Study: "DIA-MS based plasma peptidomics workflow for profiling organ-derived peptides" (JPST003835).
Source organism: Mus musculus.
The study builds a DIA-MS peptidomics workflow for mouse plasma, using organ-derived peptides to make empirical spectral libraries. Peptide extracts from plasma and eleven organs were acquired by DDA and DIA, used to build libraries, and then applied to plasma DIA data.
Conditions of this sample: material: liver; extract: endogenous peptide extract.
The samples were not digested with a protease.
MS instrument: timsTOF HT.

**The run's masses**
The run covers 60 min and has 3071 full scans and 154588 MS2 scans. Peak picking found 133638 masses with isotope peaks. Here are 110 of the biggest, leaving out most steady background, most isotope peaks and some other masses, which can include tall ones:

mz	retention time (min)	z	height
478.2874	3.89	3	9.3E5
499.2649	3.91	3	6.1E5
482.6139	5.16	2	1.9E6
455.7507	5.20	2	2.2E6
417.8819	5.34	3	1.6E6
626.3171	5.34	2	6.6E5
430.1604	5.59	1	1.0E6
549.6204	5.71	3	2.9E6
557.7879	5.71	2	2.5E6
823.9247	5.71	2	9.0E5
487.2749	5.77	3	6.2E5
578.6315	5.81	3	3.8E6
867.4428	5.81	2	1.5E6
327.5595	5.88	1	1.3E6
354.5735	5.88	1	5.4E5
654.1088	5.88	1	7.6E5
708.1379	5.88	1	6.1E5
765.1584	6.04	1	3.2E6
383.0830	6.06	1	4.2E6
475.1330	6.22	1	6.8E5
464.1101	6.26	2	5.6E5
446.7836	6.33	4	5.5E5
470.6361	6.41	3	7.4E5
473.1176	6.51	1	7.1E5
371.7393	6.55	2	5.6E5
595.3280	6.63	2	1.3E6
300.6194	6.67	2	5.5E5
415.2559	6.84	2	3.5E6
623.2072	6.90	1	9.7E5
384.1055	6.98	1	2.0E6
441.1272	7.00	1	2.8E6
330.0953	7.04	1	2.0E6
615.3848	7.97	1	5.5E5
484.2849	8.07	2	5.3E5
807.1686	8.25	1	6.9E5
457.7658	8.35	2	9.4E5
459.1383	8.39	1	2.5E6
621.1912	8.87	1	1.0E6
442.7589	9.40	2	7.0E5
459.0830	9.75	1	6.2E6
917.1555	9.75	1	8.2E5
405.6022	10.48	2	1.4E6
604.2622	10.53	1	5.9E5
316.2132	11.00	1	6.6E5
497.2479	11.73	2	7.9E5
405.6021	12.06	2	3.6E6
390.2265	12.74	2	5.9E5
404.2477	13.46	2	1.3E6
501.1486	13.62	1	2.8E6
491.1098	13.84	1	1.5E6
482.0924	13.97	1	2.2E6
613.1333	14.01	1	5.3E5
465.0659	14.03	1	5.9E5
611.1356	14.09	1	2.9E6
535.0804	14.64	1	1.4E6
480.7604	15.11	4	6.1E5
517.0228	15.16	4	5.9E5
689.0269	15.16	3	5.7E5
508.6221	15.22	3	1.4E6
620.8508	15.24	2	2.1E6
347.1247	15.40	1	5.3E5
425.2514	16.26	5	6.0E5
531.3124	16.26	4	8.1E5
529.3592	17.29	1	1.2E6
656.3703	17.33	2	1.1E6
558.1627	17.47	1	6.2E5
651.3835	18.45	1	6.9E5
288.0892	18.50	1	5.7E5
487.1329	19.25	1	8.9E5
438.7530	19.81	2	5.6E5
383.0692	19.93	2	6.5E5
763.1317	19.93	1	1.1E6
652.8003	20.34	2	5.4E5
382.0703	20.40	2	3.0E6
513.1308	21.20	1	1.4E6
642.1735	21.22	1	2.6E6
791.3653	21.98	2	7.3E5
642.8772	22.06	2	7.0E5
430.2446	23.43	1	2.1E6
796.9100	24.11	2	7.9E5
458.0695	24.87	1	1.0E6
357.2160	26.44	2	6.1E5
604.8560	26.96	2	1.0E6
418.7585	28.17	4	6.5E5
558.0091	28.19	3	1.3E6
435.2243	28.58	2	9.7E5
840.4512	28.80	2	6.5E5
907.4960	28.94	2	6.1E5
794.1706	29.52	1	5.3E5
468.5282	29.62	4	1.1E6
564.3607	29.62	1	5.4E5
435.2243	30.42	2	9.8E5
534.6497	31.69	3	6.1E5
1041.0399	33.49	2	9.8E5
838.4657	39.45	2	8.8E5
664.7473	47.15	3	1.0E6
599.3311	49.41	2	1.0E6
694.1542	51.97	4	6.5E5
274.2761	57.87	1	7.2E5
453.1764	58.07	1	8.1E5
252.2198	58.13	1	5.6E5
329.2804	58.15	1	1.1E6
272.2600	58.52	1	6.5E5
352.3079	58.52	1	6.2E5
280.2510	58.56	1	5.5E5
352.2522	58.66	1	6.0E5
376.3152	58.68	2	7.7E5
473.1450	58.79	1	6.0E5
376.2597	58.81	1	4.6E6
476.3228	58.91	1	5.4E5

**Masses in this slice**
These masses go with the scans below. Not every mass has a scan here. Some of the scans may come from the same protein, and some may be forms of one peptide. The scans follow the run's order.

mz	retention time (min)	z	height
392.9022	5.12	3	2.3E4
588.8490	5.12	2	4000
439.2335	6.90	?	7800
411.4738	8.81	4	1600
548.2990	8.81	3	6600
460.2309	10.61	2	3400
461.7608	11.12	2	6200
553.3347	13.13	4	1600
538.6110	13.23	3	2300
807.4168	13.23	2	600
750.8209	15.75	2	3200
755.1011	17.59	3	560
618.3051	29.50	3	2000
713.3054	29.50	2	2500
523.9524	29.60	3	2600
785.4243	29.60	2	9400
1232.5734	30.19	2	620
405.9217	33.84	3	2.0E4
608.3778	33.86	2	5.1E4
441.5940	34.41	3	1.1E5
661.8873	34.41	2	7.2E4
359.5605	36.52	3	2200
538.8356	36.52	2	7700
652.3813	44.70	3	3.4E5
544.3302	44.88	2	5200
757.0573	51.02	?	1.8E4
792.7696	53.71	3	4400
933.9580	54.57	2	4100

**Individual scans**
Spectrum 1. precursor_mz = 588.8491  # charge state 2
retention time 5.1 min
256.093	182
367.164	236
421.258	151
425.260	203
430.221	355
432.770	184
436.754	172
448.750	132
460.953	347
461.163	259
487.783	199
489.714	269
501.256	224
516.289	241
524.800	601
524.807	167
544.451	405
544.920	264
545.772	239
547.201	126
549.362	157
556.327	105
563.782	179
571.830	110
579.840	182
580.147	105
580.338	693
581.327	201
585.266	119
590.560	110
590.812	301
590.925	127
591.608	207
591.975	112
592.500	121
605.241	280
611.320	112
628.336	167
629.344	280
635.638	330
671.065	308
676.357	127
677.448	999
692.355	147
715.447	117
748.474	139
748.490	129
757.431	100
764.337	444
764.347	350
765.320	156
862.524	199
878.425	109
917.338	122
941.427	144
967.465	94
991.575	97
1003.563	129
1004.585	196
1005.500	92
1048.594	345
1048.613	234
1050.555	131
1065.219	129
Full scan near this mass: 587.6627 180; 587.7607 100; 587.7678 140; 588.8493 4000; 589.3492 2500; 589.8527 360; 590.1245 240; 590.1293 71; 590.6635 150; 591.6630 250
What it could be: {"KGENAKKFVR": "99%"}
Labelled peaks: 677.45 -> y5; 580.34 -> prec-NH3^2+; 524.80 -> y9^2+; 1048.59 -> y9; 516.29 -> y9-NH3^2+; 487.78 -> y8-NH3^2+; 862.52 -> y7; 579.84 -> prec-H2O^2+; 628.34 -> b6; 549.36 -> y4; 421.26 -> y3; 748.49 -> y6; 611.32 -> b6-NH3; 991.58 -> y8

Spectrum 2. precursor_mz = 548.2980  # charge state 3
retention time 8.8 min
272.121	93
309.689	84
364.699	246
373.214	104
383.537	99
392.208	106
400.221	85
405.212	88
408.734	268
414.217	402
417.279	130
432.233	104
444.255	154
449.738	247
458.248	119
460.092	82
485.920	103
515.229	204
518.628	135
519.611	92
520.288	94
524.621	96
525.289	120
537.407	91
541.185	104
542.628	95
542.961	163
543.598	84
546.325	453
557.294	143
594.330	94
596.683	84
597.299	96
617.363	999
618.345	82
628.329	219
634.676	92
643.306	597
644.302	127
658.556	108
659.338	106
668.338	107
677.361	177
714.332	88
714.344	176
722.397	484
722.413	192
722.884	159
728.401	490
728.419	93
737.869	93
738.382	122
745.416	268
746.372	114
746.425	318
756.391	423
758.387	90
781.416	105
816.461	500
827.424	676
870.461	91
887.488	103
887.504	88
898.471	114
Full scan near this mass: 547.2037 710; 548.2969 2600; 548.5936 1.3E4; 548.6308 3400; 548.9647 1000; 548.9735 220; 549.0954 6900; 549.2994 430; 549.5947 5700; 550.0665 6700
What it could be: {"AQKEADLAAQAEAAKK": "99%"}
Labelled peaks: 617.36 -> y6; 827.42 -> b8; 643.31 -> b6; 816.46 -> y8; 728.40 -> y7-NH3; 722.40 -> y14^2+; 546.33 -> y5; 756.39 -> b7; 414.22 -> b8^2+; 408.73 -> y8^2+; 745.42 -> y7; 449.74 -> b9^2+; 364.70 -> y7-NH3^2+; 542.96 -> prec-NH3^3+ iso1; 444.26 -> y9^2+; 417.28 -> y4; 738.38 -> b7-H2O; 898.47 -> b9; 373.21 -> y7^2+; 887.49 -> y9; 524.62 -> y15^3+; 542.63 -> prec-NH3^3+; 870.46 -> y9-NH3; 405.21 -> b8-H2O^2+; 400.22 -> y8-NH3^2+

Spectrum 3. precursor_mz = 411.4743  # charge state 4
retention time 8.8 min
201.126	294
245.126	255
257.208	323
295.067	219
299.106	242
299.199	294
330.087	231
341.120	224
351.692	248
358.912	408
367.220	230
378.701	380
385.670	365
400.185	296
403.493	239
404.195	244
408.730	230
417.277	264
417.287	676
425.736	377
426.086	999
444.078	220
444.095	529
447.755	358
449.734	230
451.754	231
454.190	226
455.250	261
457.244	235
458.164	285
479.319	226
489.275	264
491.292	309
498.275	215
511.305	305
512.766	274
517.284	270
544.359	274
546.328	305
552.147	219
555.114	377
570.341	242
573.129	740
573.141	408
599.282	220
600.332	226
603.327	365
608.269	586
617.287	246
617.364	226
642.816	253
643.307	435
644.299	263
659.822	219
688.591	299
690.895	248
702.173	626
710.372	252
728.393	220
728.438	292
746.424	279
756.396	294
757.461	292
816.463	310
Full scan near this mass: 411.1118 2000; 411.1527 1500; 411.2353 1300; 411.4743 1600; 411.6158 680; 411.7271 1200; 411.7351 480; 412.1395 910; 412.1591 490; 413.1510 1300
Same neutral mass as scan 2, at another charge and at about the same time. Recurring here: that scan's b6, b7, b9^2+, y4, y5, y6, y8 and y8^2+.
What it could be: {"AQKEADLAAQAEAAKK": "99%"}
Labelled peaks: 643.31 -> b6; 378.70 -> b7^2+; 816.46 -> y8; 546.33 -> y5; 756.40 -> b7; 417.28 -> y4; 457.24 -> b4; 408.73 -> y8^2+; 449.73 -> b9^2+; 600.33 -> y6-NH3; 617.36 -> y6; 728.39 -> y7-NH3

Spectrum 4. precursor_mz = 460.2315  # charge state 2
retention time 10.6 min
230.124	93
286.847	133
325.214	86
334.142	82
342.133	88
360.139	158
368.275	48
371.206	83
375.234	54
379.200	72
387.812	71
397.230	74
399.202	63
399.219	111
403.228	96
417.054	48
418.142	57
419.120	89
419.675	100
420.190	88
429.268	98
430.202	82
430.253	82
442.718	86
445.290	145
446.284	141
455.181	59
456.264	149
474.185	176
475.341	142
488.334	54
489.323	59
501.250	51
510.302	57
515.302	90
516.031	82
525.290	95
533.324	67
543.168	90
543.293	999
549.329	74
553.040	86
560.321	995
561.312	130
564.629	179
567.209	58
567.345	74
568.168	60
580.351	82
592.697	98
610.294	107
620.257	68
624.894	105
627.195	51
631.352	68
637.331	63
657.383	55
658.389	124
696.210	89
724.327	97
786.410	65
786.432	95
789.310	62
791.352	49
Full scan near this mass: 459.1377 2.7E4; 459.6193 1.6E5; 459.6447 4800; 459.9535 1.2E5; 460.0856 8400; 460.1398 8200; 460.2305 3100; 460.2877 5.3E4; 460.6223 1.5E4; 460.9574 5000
What it could be: {"KVFANPED": "99%"}
Labelled peaks: 543.29 -> b5-NH3; 560.32 -> b5; 474.19 -> y4; 360.14 -> y3; 446.28 -> b4; 342.13 -> y3-H2O; 786.41 -> b7; 657.38 -> b6; 375.23 -> b3; 791.35 -> y7

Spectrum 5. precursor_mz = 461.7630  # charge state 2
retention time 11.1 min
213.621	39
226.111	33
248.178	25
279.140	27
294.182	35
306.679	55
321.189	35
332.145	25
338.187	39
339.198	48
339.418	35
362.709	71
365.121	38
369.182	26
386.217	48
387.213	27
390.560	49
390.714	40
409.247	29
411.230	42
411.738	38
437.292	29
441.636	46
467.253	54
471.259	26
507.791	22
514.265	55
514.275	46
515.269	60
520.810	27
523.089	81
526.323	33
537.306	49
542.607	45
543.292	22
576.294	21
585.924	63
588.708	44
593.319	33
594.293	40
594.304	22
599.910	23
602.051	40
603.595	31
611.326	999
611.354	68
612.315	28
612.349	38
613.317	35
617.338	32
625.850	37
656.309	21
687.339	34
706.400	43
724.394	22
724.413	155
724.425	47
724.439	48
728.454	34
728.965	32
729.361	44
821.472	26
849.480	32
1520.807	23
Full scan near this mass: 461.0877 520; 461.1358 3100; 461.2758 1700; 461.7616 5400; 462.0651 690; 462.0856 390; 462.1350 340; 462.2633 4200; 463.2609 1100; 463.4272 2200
What it could be: {"TPLPQPNR": "99%"}
Labelled peaks: 611.33 -> y5; 724.41 -> y6; 362.71 -> y6^2+; 537.31 -> b5; 386.22 -> y3; 514.28 -> y4; 294.18 -> b3-H2O; 617.34 -> b6-NH3; 409.25 -> b4; 821.47 -> y7; 594.30 -> y5-NH3

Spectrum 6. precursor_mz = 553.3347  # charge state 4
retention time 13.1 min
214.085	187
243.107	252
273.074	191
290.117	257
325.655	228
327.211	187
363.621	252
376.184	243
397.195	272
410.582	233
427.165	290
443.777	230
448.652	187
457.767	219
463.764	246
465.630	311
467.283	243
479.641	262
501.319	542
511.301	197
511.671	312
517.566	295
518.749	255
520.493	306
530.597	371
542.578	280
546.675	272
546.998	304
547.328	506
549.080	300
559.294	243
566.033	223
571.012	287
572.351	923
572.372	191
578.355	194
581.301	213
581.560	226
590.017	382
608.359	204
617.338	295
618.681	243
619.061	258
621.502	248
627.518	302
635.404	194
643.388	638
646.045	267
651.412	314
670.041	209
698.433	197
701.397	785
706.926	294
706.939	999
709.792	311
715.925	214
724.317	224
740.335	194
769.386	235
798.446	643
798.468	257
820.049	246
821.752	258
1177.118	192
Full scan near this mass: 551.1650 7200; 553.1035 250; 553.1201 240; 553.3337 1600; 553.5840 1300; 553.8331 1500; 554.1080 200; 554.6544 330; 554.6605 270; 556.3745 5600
What it could be: {"(+42.01)-SKLSRATRTLKKPEAGGVIR": "60%"}
Labelled peaks: 706.94 -> b12^2+; 572.35 -> y6; 701.40 -> y7; 798.45 -> y8; 501.32 -> y5; 547.33 -> b14^3+ iso1; 547.00 -> b14^3+; 549.08 -> prec-NH3^4+; 698.43 -> b12-NH3^2+

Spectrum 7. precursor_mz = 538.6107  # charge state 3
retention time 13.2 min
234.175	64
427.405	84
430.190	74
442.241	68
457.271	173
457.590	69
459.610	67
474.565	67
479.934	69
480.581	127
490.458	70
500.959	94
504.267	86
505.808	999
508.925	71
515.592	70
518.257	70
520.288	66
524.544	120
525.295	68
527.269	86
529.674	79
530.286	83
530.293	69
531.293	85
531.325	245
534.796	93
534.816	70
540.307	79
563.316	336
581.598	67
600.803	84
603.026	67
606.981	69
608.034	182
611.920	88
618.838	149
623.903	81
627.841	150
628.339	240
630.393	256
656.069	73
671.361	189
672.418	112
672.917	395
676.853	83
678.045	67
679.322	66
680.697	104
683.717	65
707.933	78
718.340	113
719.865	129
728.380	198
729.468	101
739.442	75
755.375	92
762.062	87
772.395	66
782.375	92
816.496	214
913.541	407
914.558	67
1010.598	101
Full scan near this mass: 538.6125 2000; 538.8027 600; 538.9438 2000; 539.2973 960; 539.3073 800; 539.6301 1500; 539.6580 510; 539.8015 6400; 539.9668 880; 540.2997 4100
What it could be: {"ASNSEDPPSVVEVRK": "99%"}
Labelled peaks: 505.81 -> y9^2+; 913.54 -> y8; 563.32 -> y10^2+; 630.39 -> y5; 531.33 -> y4; 816.50 -> y7; 728.38 -> y13^2+; 671.36 -> y12^2+; 457.27 -> y8^2+; 627.84 -> y11^2+; 618.84 -> y11-H2O^2+; 719.87 -> y13-NH3^2+; 729.47 -> y6; 1010.60 -> y9

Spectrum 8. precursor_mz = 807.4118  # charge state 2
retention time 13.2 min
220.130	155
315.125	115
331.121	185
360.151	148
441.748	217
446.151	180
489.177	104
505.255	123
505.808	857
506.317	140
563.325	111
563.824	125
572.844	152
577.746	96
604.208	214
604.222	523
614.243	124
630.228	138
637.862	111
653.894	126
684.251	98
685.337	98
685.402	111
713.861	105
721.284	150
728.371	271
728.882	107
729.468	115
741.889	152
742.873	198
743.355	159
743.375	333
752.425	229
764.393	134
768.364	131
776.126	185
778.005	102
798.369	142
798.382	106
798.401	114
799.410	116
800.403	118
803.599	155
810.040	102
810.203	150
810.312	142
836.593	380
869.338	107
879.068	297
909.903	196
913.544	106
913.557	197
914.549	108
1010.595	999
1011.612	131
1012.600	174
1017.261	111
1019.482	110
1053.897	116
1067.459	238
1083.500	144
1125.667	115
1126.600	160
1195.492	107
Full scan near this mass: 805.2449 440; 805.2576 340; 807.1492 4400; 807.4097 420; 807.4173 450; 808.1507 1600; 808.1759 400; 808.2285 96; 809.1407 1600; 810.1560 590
Same neutral mass as scan 7, at another charge and at about the same time. The peaks in common include scan 7's y6, y8, y9, y9^2+, y10^2+ and y13^2+.
What it could be: {"ASNSEDPPSVVEVRK": "99%"}
Labelled peaks: 1010.60 -> y9; 505.81 -> y9^2+; 604.22 -> b6; 728.37 -> y13^2+; 446.15 -> internal-NSED; 360.15 -> b4; 1083.50 -> b11; 563.82 -> y10^2+ iso1; 729.47 -> y6; 798.40 -> prec-H2O^2+; 563.33 -> y10^2+; 914.55 -> y8 iso1; 1195.49 -> b12-NH3; 913.54 -> y8; 684.25 -> b7-NH3

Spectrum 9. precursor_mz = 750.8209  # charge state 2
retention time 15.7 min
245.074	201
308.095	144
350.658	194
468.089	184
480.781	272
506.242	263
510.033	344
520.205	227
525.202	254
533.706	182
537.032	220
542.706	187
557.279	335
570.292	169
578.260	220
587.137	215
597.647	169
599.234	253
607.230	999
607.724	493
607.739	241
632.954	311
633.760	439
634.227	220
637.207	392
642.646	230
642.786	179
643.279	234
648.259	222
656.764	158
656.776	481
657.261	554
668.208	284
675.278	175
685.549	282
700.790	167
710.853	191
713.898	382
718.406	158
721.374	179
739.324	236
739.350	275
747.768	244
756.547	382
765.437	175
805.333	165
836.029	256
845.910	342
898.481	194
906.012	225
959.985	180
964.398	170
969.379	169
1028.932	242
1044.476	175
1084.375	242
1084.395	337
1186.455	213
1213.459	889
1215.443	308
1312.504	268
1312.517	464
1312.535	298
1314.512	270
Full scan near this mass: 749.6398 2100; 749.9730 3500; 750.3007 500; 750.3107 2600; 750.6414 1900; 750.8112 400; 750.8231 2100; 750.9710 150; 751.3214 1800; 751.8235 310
What it could be: {"PPGEAGSEEDDEVVA": "90%"}
Labelled peaks: 1213.46 -> b12; 1312.52 -> b13; 1084.40 -> b11; 578.26 -> b7-H2O; 969.38 -> b10

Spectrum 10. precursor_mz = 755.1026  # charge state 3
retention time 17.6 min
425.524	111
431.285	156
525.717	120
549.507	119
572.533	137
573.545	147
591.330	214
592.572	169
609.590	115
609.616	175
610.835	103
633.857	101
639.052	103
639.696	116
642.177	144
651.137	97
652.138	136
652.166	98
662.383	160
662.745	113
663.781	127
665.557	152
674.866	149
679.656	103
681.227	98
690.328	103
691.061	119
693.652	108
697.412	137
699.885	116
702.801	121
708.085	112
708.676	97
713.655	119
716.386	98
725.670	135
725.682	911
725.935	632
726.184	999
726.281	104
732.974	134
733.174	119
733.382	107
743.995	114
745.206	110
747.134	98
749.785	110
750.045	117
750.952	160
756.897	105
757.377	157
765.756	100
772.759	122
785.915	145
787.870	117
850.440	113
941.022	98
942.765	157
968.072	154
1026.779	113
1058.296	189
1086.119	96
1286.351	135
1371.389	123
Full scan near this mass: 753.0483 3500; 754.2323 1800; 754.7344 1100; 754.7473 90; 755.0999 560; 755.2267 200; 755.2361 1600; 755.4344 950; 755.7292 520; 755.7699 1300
What it could be: unassigned

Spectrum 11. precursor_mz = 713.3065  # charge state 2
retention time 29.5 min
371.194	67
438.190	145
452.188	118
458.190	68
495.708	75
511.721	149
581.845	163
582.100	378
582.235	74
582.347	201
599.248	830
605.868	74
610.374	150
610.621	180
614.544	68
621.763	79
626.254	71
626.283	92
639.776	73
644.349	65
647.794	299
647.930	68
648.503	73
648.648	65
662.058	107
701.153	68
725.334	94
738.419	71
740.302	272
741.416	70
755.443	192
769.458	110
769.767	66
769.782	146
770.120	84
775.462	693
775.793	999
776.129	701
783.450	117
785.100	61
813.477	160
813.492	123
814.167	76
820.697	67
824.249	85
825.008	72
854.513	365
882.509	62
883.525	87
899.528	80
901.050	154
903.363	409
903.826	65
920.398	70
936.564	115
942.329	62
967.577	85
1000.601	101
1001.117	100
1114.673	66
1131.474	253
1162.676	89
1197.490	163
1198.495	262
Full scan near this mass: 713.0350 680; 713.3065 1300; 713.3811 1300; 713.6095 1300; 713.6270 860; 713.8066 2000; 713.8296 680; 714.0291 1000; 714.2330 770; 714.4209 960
What it could be: {"LDPDFHENYFE": "65%"}
Labelled peaks: 599.25 -> y9^2+; 1131.47 -> b9; 1197.49 -> y9; 725.33 -> b6; 639.78 -> b10^2+; 458.19 -> y3

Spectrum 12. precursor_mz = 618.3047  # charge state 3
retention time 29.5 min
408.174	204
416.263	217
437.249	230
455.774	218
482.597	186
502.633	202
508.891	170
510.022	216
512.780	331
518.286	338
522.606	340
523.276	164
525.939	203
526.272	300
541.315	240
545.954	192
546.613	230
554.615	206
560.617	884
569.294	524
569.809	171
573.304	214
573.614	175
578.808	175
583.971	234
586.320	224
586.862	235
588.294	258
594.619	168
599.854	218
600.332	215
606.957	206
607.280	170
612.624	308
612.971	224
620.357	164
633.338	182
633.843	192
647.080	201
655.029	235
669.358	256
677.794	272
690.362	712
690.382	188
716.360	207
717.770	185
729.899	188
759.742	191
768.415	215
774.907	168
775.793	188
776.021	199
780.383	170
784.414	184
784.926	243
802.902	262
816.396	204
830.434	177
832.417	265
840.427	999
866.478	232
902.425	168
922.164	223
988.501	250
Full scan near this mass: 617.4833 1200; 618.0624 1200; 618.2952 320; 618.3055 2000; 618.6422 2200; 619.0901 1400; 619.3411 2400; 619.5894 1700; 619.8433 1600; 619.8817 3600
What it could be: {"(+42.01)-MNWNKGGPGTKRGFGFG": "90%"}
Labelled peaks: 840.43 -> y16^2+; 560.62 -> y16^3+; 690.36 -> y14^2+; 569.29 -> y12^2+; 522.61 -> y15^3+; 612.62 -> prec-NH3^3+; 768.42 -> y7; 633.84 -> y13^2+ iso1; 633.34 -> y13^2+

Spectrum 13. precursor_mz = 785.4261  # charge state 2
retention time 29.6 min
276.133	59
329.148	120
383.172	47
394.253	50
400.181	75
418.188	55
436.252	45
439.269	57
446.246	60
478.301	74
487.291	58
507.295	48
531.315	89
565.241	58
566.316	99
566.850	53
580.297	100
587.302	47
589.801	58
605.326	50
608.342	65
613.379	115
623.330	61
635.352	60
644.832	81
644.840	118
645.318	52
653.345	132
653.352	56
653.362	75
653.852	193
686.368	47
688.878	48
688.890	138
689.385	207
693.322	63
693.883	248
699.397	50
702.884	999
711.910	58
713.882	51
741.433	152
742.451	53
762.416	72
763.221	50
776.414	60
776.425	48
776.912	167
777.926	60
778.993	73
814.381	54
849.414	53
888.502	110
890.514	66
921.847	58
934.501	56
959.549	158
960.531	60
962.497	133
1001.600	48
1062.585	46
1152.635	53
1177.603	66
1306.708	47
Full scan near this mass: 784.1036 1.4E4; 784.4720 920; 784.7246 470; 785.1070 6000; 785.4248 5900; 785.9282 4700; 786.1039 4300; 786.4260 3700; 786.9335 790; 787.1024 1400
What it could be: {"SSATAFQRITNKVF": "99%"}
Labelled peaks: 702.88 -> b13^2+; 693.88 -> b13-H2O^2+; 689.39 -> y12-H2O^2+; 776.91 -> prec-NH3^2+; 962.50 -> b9; 329.15 -> b4-H2O; 580.30 -> b11-H2O^2+; 644.83 -> b12-NH3^2+; 400.18 -> b5-H2O; 1177.60 -> b11; 608.34 -> y5; 693.32 -> b7; 776.41 -> prec-H2O^2+; 276.13 -> internal-FQ; 439.27 -> y7^2+; 653.35 -> b12^2+; 418.19 -> b5; 1152.64 -> y9; 849.41 -> b8; 507.30 -> y4; 1306.71 -> y11-H2O

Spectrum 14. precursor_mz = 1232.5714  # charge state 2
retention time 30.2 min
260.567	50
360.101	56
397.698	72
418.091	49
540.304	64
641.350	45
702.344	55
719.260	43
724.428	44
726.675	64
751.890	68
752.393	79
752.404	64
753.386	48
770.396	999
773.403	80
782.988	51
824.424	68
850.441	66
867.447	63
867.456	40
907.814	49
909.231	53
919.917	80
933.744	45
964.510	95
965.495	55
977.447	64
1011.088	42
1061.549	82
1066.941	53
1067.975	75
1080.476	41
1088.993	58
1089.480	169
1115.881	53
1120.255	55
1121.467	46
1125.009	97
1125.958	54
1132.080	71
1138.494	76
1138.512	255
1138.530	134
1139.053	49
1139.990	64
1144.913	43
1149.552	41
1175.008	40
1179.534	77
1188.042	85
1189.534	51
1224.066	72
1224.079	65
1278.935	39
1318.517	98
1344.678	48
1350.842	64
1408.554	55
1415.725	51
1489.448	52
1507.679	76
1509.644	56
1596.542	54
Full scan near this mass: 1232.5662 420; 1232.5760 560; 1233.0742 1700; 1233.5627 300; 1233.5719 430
What it could be: {"PLVTEETPPPPGEAGSEEDDEVVA": "90%"}
Labelled peaks: 770.40 -> b7; 964.51 -> b9; 1061.55 -> b10; 752.39 -> b7-H2O; 1224.07 -> prec-NH3^2+; 540.30 -> b5; 867.45 -> b8; 1415.73 -> b14; 1344.68 -> b13

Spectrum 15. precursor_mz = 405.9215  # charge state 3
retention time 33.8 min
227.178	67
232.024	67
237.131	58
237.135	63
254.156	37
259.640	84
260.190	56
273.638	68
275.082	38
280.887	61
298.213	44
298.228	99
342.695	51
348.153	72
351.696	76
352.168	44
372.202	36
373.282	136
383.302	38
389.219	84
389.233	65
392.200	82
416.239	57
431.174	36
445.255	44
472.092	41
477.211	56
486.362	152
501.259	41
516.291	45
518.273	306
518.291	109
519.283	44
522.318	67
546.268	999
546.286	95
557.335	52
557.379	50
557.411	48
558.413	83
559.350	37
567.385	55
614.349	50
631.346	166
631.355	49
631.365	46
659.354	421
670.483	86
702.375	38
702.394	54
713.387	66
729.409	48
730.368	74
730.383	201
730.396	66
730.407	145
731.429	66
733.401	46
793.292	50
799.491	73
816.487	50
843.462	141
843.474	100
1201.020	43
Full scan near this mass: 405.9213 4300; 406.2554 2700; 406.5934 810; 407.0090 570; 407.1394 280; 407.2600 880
What it could be: {"PRYELALILK": "90%"}
Labelled peaks: 546.27 -> b4; 659.35 -> b5; 518.27 -> a4; 730.38 -> b6; 486.36 -> y4; 373.28 -> y3; 843.47 -> b7; 670.48 -> y6; 273.64 -> b4^2+; 389.23 -> a3; 237.14 -> b2-NH3; 702.39 -> a6; 631.36 -> a5; 298.21 -> internal-LAL

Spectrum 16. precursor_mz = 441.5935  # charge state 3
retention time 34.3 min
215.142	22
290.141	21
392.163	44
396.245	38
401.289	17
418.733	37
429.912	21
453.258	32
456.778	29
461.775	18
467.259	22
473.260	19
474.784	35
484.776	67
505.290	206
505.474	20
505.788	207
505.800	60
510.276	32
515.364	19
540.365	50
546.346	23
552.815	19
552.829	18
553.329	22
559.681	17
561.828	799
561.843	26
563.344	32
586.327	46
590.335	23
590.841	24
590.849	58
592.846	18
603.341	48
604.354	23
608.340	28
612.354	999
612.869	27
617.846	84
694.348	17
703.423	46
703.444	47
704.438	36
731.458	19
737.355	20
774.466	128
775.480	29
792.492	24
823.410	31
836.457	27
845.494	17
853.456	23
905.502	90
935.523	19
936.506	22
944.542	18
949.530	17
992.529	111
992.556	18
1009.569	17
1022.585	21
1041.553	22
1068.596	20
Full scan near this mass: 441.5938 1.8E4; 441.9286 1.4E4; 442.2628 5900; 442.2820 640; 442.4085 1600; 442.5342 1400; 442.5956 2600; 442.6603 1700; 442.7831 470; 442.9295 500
What it could be: {"VTLSMAYRLLR": "99%"}
Labelled peaks: 612.35 -> y10^2+; 561.83 -> y9^2+; 505.79 -> y8^2+ iso1; 505.29 -> y8^2+; 774.47 -> y6-NH3; 992.53 -> y8-NH3; 905.50 -> y7-NH3; 540.37 -> y4-NH3; 603.34 -> y10-H2O^2+; 703.42 -> y5-NH3; 396.25 -> y6^2+; 453.26 -> y7-NH3^2+; 546.35 -> internal-YRLL; 215.14 -> internal-TL; 553.33 -> y9-H2O^2+ iso1; 552.83 -> y9-H2O^2+; 461.78 -> y7^2+; 1009.57 -> y8; 401.29 -> y3

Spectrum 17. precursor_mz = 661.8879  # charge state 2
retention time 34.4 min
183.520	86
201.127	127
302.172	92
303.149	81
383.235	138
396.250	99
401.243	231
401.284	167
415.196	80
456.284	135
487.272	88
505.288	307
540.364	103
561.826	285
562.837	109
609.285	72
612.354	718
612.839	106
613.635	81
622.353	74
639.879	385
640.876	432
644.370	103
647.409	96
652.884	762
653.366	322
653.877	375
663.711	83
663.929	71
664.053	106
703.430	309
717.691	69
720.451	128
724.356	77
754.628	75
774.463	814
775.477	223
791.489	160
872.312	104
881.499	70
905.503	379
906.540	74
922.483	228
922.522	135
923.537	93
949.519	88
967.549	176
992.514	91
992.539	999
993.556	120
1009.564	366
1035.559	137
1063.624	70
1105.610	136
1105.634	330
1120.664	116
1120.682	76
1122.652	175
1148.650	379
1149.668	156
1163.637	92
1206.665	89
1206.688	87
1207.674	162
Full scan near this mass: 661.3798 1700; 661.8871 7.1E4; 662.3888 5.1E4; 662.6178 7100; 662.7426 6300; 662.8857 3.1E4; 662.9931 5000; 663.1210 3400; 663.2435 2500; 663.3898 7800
Same neutral mass as scan 16, at another charge and at about the same time. The peaks in common include that scan's y3, y6^2+, y8, y8^2+, y9^2+ and y10^2+.
What it could be: {"VTLSMAYRLLR": "99%"}
Labelled peaks: 992.54 -> y8-NH3; 774.46 -> y6-NH3; 652.88 -> prec-H2O^2+; 612.35 -> y10^2+; 1148.65 -> b10; 905.50 -> y7-NH3; 1009.56 -> y8; 653.37 -> prec-NH3^2+; 703.43 -> y5-NH3; 505.29 -> y8^2+; 561.83 -> y9^2+; 401.24 -> b4; 922.48 -> b8; 1122.65 -> y9; 401.28 -> y3; 791.49 -> y6; 383.24 -> b4-H2O; 1035.56 -> b9; 1105.61 -> y9-NH3; 922.52 -> y7; 720.45 -> y5; 201.13 -> b2; 1120.66 -> a10; 540.36 -> y4-NH3; 396.25 -> y6^2+; 302.17 -> internal-TLS; 1206.67 -> y10-NH3

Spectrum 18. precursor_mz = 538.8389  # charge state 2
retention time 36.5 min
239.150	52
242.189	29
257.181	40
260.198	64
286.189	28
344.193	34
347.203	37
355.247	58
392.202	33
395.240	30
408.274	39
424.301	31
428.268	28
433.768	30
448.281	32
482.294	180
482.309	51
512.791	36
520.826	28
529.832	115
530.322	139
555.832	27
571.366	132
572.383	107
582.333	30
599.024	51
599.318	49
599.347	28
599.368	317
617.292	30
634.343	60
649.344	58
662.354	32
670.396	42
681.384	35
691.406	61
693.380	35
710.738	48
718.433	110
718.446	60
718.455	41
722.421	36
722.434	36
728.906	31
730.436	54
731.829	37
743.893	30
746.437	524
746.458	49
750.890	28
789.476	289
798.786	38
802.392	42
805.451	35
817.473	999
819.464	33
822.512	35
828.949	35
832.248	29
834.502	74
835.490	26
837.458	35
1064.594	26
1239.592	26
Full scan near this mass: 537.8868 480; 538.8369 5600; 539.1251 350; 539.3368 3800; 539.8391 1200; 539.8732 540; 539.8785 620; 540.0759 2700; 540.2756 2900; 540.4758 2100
What it could be: {"VRVPFFAKL": "95%"}
Labelled peaks: 817.47 -> b7; 746.44 -> b6; 599.37 -> b5; 789.48 -> a7; 530.32 -> prec-NH3^2+; 529.83 -> prec-H2O^2+; 260.20 -> y2; 718.45 -> a6; 355.25 -> b3; 239.15 -> b2-NH3; 722.42 -> y6; 242.19 -> y2-H2O

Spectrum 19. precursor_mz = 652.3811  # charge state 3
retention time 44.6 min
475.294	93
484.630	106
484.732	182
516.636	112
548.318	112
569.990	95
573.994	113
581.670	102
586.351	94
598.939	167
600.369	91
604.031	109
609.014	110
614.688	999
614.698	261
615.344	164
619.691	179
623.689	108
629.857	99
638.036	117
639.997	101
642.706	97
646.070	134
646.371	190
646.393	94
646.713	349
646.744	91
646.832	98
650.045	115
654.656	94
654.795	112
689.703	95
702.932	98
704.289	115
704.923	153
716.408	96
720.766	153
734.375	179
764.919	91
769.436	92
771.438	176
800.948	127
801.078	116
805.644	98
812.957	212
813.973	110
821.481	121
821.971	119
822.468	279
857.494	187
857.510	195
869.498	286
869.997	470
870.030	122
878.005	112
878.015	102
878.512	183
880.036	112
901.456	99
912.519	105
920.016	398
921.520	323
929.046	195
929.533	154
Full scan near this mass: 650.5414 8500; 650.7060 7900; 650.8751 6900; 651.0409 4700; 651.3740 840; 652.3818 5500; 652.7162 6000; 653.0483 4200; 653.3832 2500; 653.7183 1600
What it could be: {"VTLSMAYRLLRSRLYL": "60%"}
Labelled peaks: 870.00 -> y14-NH3^2+ iso1; 920.02 -> y15-NH3^2+; 646.71 -> prec-NH3^3+; 869.50 -> y14-NH3^2+; 822.47 -> b14-NH3^2+; 812.96 -> y13-NH3^2+; 646.37 -> prec-H2O^3+; 878.51 -> y14^2+ iso1; 821.48 -> y13^2+; 821.97 -> b14-H2O^2+; 878.01 -> y14^2+; 912.52 -> b15^2+; 769.44 -> y12-NH3^2+

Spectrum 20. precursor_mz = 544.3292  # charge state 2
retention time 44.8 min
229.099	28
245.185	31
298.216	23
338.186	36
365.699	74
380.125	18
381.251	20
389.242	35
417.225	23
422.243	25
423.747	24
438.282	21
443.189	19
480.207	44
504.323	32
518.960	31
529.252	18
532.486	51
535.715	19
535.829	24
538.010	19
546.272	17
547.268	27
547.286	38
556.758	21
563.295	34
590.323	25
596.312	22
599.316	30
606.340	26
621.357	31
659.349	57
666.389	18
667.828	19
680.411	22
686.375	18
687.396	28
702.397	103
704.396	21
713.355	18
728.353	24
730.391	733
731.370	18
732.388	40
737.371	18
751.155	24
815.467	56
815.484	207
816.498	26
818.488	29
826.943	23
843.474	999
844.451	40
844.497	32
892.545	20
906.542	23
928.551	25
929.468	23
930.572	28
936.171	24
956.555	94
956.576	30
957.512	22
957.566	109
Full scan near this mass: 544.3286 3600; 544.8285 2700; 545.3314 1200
Relative to scan 15, this peptide measures about 128.10 Da lighter. Recurring here: scan 15's b4, b5, b6 and b7. Shifted by that mass: scan 15's y3 to 245.19 (y2 here).
What it could be: {"PRYELALIL": "98%"}
Labelled peaks: 843.47 -> b7; 730.39 -> b6; 815.48 -> a7; 957.57 -> b8 iso1; 702.40 -> a6; 956.56 -> b8; 365.70 -> b6^2+; 659.35 -> b5; 245.19 -> y2; 816.50 -> y7-H2O; 422.24 -> b7^2+; 417.23 -> b3; 713.36 -> b6-NH3; 546.27 -> b4

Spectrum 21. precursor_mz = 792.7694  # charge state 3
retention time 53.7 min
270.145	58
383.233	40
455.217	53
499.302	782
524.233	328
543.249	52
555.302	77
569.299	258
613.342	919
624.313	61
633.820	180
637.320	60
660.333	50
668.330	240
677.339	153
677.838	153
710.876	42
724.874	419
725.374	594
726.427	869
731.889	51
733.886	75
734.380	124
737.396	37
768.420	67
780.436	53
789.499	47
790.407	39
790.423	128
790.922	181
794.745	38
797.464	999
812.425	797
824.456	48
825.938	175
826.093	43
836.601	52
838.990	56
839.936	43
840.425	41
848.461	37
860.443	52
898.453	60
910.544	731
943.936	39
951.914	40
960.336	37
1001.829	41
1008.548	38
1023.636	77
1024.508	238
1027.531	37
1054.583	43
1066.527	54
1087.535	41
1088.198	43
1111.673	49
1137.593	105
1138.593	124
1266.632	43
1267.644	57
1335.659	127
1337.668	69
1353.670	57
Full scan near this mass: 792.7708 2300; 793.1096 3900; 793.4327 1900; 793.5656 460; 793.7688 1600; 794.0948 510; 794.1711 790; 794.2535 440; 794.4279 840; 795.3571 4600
What it could be: {"(+42.01)-AGVLSRDAPDIESILALNPRVQ": "99%"}
Labelled peaks: 797.46 -> y7; 613.34 -> y5; 726.43 -> y6; 812.43 -> b8; 499.30 -> y4; 910.54 -> y8; 725.37 -> b14-NH3^2+; 724.87 -> b14-H2O^2+; 569.30 -> b11^2+; 668.33 -> b13-H2O^2+; 1024.51 -> b10; 790.92 -> b15^2+ iso1; 633.82 -> b12^2+; 825.94 -> b16^2+; 677.84 -> b13^2+ iso1; 677.34 -> b13^2+; 790.42 -> b15^2+; 1335.66 -> b13-H2O; 1138.59 -> b11 iso1; 1137.59 -> b11; 1023.64 -> y9; 733.89 -> b14^2+; 270.15 -> b3; 1353.67 -> b13; 1267.64 -> b12 iso1; 780.44 -> y7-NH3; 455.22 -> internal-PDIE; 1266.63 -> b12; 383.23 -> b4

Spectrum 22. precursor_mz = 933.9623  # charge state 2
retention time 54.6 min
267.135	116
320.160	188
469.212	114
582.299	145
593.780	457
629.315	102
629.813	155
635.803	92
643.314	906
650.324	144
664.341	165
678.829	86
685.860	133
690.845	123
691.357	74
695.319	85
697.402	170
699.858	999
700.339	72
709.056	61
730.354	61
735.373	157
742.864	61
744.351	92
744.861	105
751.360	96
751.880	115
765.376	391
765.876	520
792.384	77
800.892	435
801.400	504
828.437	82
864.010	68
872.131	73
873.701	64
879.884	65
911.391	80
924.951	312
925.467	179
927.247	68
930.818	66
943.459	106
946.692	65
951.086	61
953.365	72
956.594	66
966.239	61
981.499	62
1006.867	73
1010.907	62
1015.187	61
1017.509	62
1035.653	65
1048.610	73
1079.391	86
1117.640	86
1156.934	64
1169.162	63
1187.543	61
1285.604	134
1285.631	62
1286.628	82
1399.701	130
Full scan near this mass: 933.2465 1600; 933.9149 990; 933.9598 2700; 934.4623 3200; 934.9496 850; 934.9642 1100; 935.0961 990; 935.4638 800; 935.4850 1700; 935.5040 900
What it could be: {"ADLRQLMDNEVLMAFT": "99%"}
Labelled peaks: 699.86 -> b12^2+; 643.31 -> b11^2+; 765.88 -> b13^2+ iso1; 801.40 -> b14^2+ iso1; 593.78 -> b10^2+; 800.89 -> b14^2+; 765.38 -> b13^2+; 924.95 -> prec-H2O^2+; 320.16 -> y3-H2O; 925.47 -> b8-H2O; 697.40 -> b6; 582.30 -> y5; 690.85 -> b12-H2O^2+; 267.14 -> y2; 469.21 -> y4; 943.46 -> b8; 828.44 -> b7; 1286.63 -> b11 iso1; 1285.63 -> b11

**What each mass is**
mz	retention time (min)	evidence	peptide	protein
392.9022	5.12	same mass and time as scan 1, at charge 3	KGENAKKFVR	Mgst1
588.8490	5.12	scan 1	KGENAKKFVR	Mgst1
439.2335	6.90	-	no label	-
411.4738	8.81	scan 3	AQKEADLAAQAEAAKK	Mrpl11
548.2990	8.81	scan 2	AQKEADLAAQAEAAKK	Mrpl11
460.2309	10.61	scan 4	KVFANPED	Mgst1
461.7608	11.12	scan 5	TPLPQPNR	Mgst1
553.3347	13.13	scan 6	(+42.01)-SKLSRATRTLKKPEAGGVIR (uncertain)	Mrpl11, if the peptide is right
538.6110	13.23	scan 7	ASNSEDPPSVVEVRK	Dpp7
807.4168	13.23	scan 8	ASNSEDPPSVVEVRK	Dpp7
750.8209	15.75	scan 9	PPGEAGSEEDDEVVA	Nfu1
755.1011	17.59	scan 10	no label	-
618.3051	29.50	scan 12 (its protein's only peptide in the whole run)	(+42.01)-MNWNKGGPGTKRGFGFG	Ddx42 (rests on one peptide)
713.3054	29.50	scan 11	LDPDFHENYFE (uncertain)	Dpp7, if the peptide is right
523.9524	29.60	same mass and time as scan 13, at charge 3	SSATAFQRITNKVF	Mgst1
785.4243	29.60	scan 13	SSATAFQRITNKVF	Mgst1
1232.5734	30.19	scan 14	PLVTEETPPPPGEAGSEEDDEVVA	Nfu1
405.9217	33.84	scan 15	PRYELALILK	Mrps6
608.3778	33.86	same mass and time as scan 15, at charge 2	PRYELALILK	Mrps6
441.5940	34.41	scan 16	VTLSMAYRLLR	Mgst1
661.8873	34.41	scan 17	VTLSMAYRLLR	Mgst1
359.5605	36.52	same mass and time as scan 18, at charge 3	VRVPFFAKL	Dpyd
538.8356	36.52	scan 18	VRVPFFAKL	Dpyd
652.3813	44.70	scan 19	VTLSMAYRLLRSRLYL (uncertain)	Mgst1, if the peptide is right
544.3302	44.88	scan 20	PRYELALIL	Mrps6
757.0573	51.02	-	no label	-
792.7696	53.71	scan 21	(+42.01)-AGVLSRDAPDIESILALNPRVQ	Dpyd
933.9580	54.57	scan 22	ADLRQLMDNEVLMAFT	Mgst1

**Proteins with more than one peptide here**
- Scans 1, 4, 5, 13, 16, 17 and 22: 6 peptides of Microsomal glutathione S-transferase 1 (Mgst1, Q91VS7). These scans cover residues 2-17, 31-49, 55-64, 123-130 and 140-150 of its 155 residues. Scan 19 may belong here too.
- Scans 9 and 14: 2 peptides of NFU1 iron-sulfur cluster scaffold homolog, mitochondrial (Nfu1, Q9QZ23). These scans cover residues 148-171 of its 255 residues.
- Scans 15 and 20: 2 peptides of Small ribosomal subunit protein bS6m (Mrps6, P58064). These scans cover residues 2-11 of its 125 residues.
- Scans 18 and 21: 2 peptides of Dihydropyrimidine dehydrogenase [NADP(+)] (Dpyd, Q8CHR6). These scans cover residues 2-23 and 702-710 of its 1025 residues.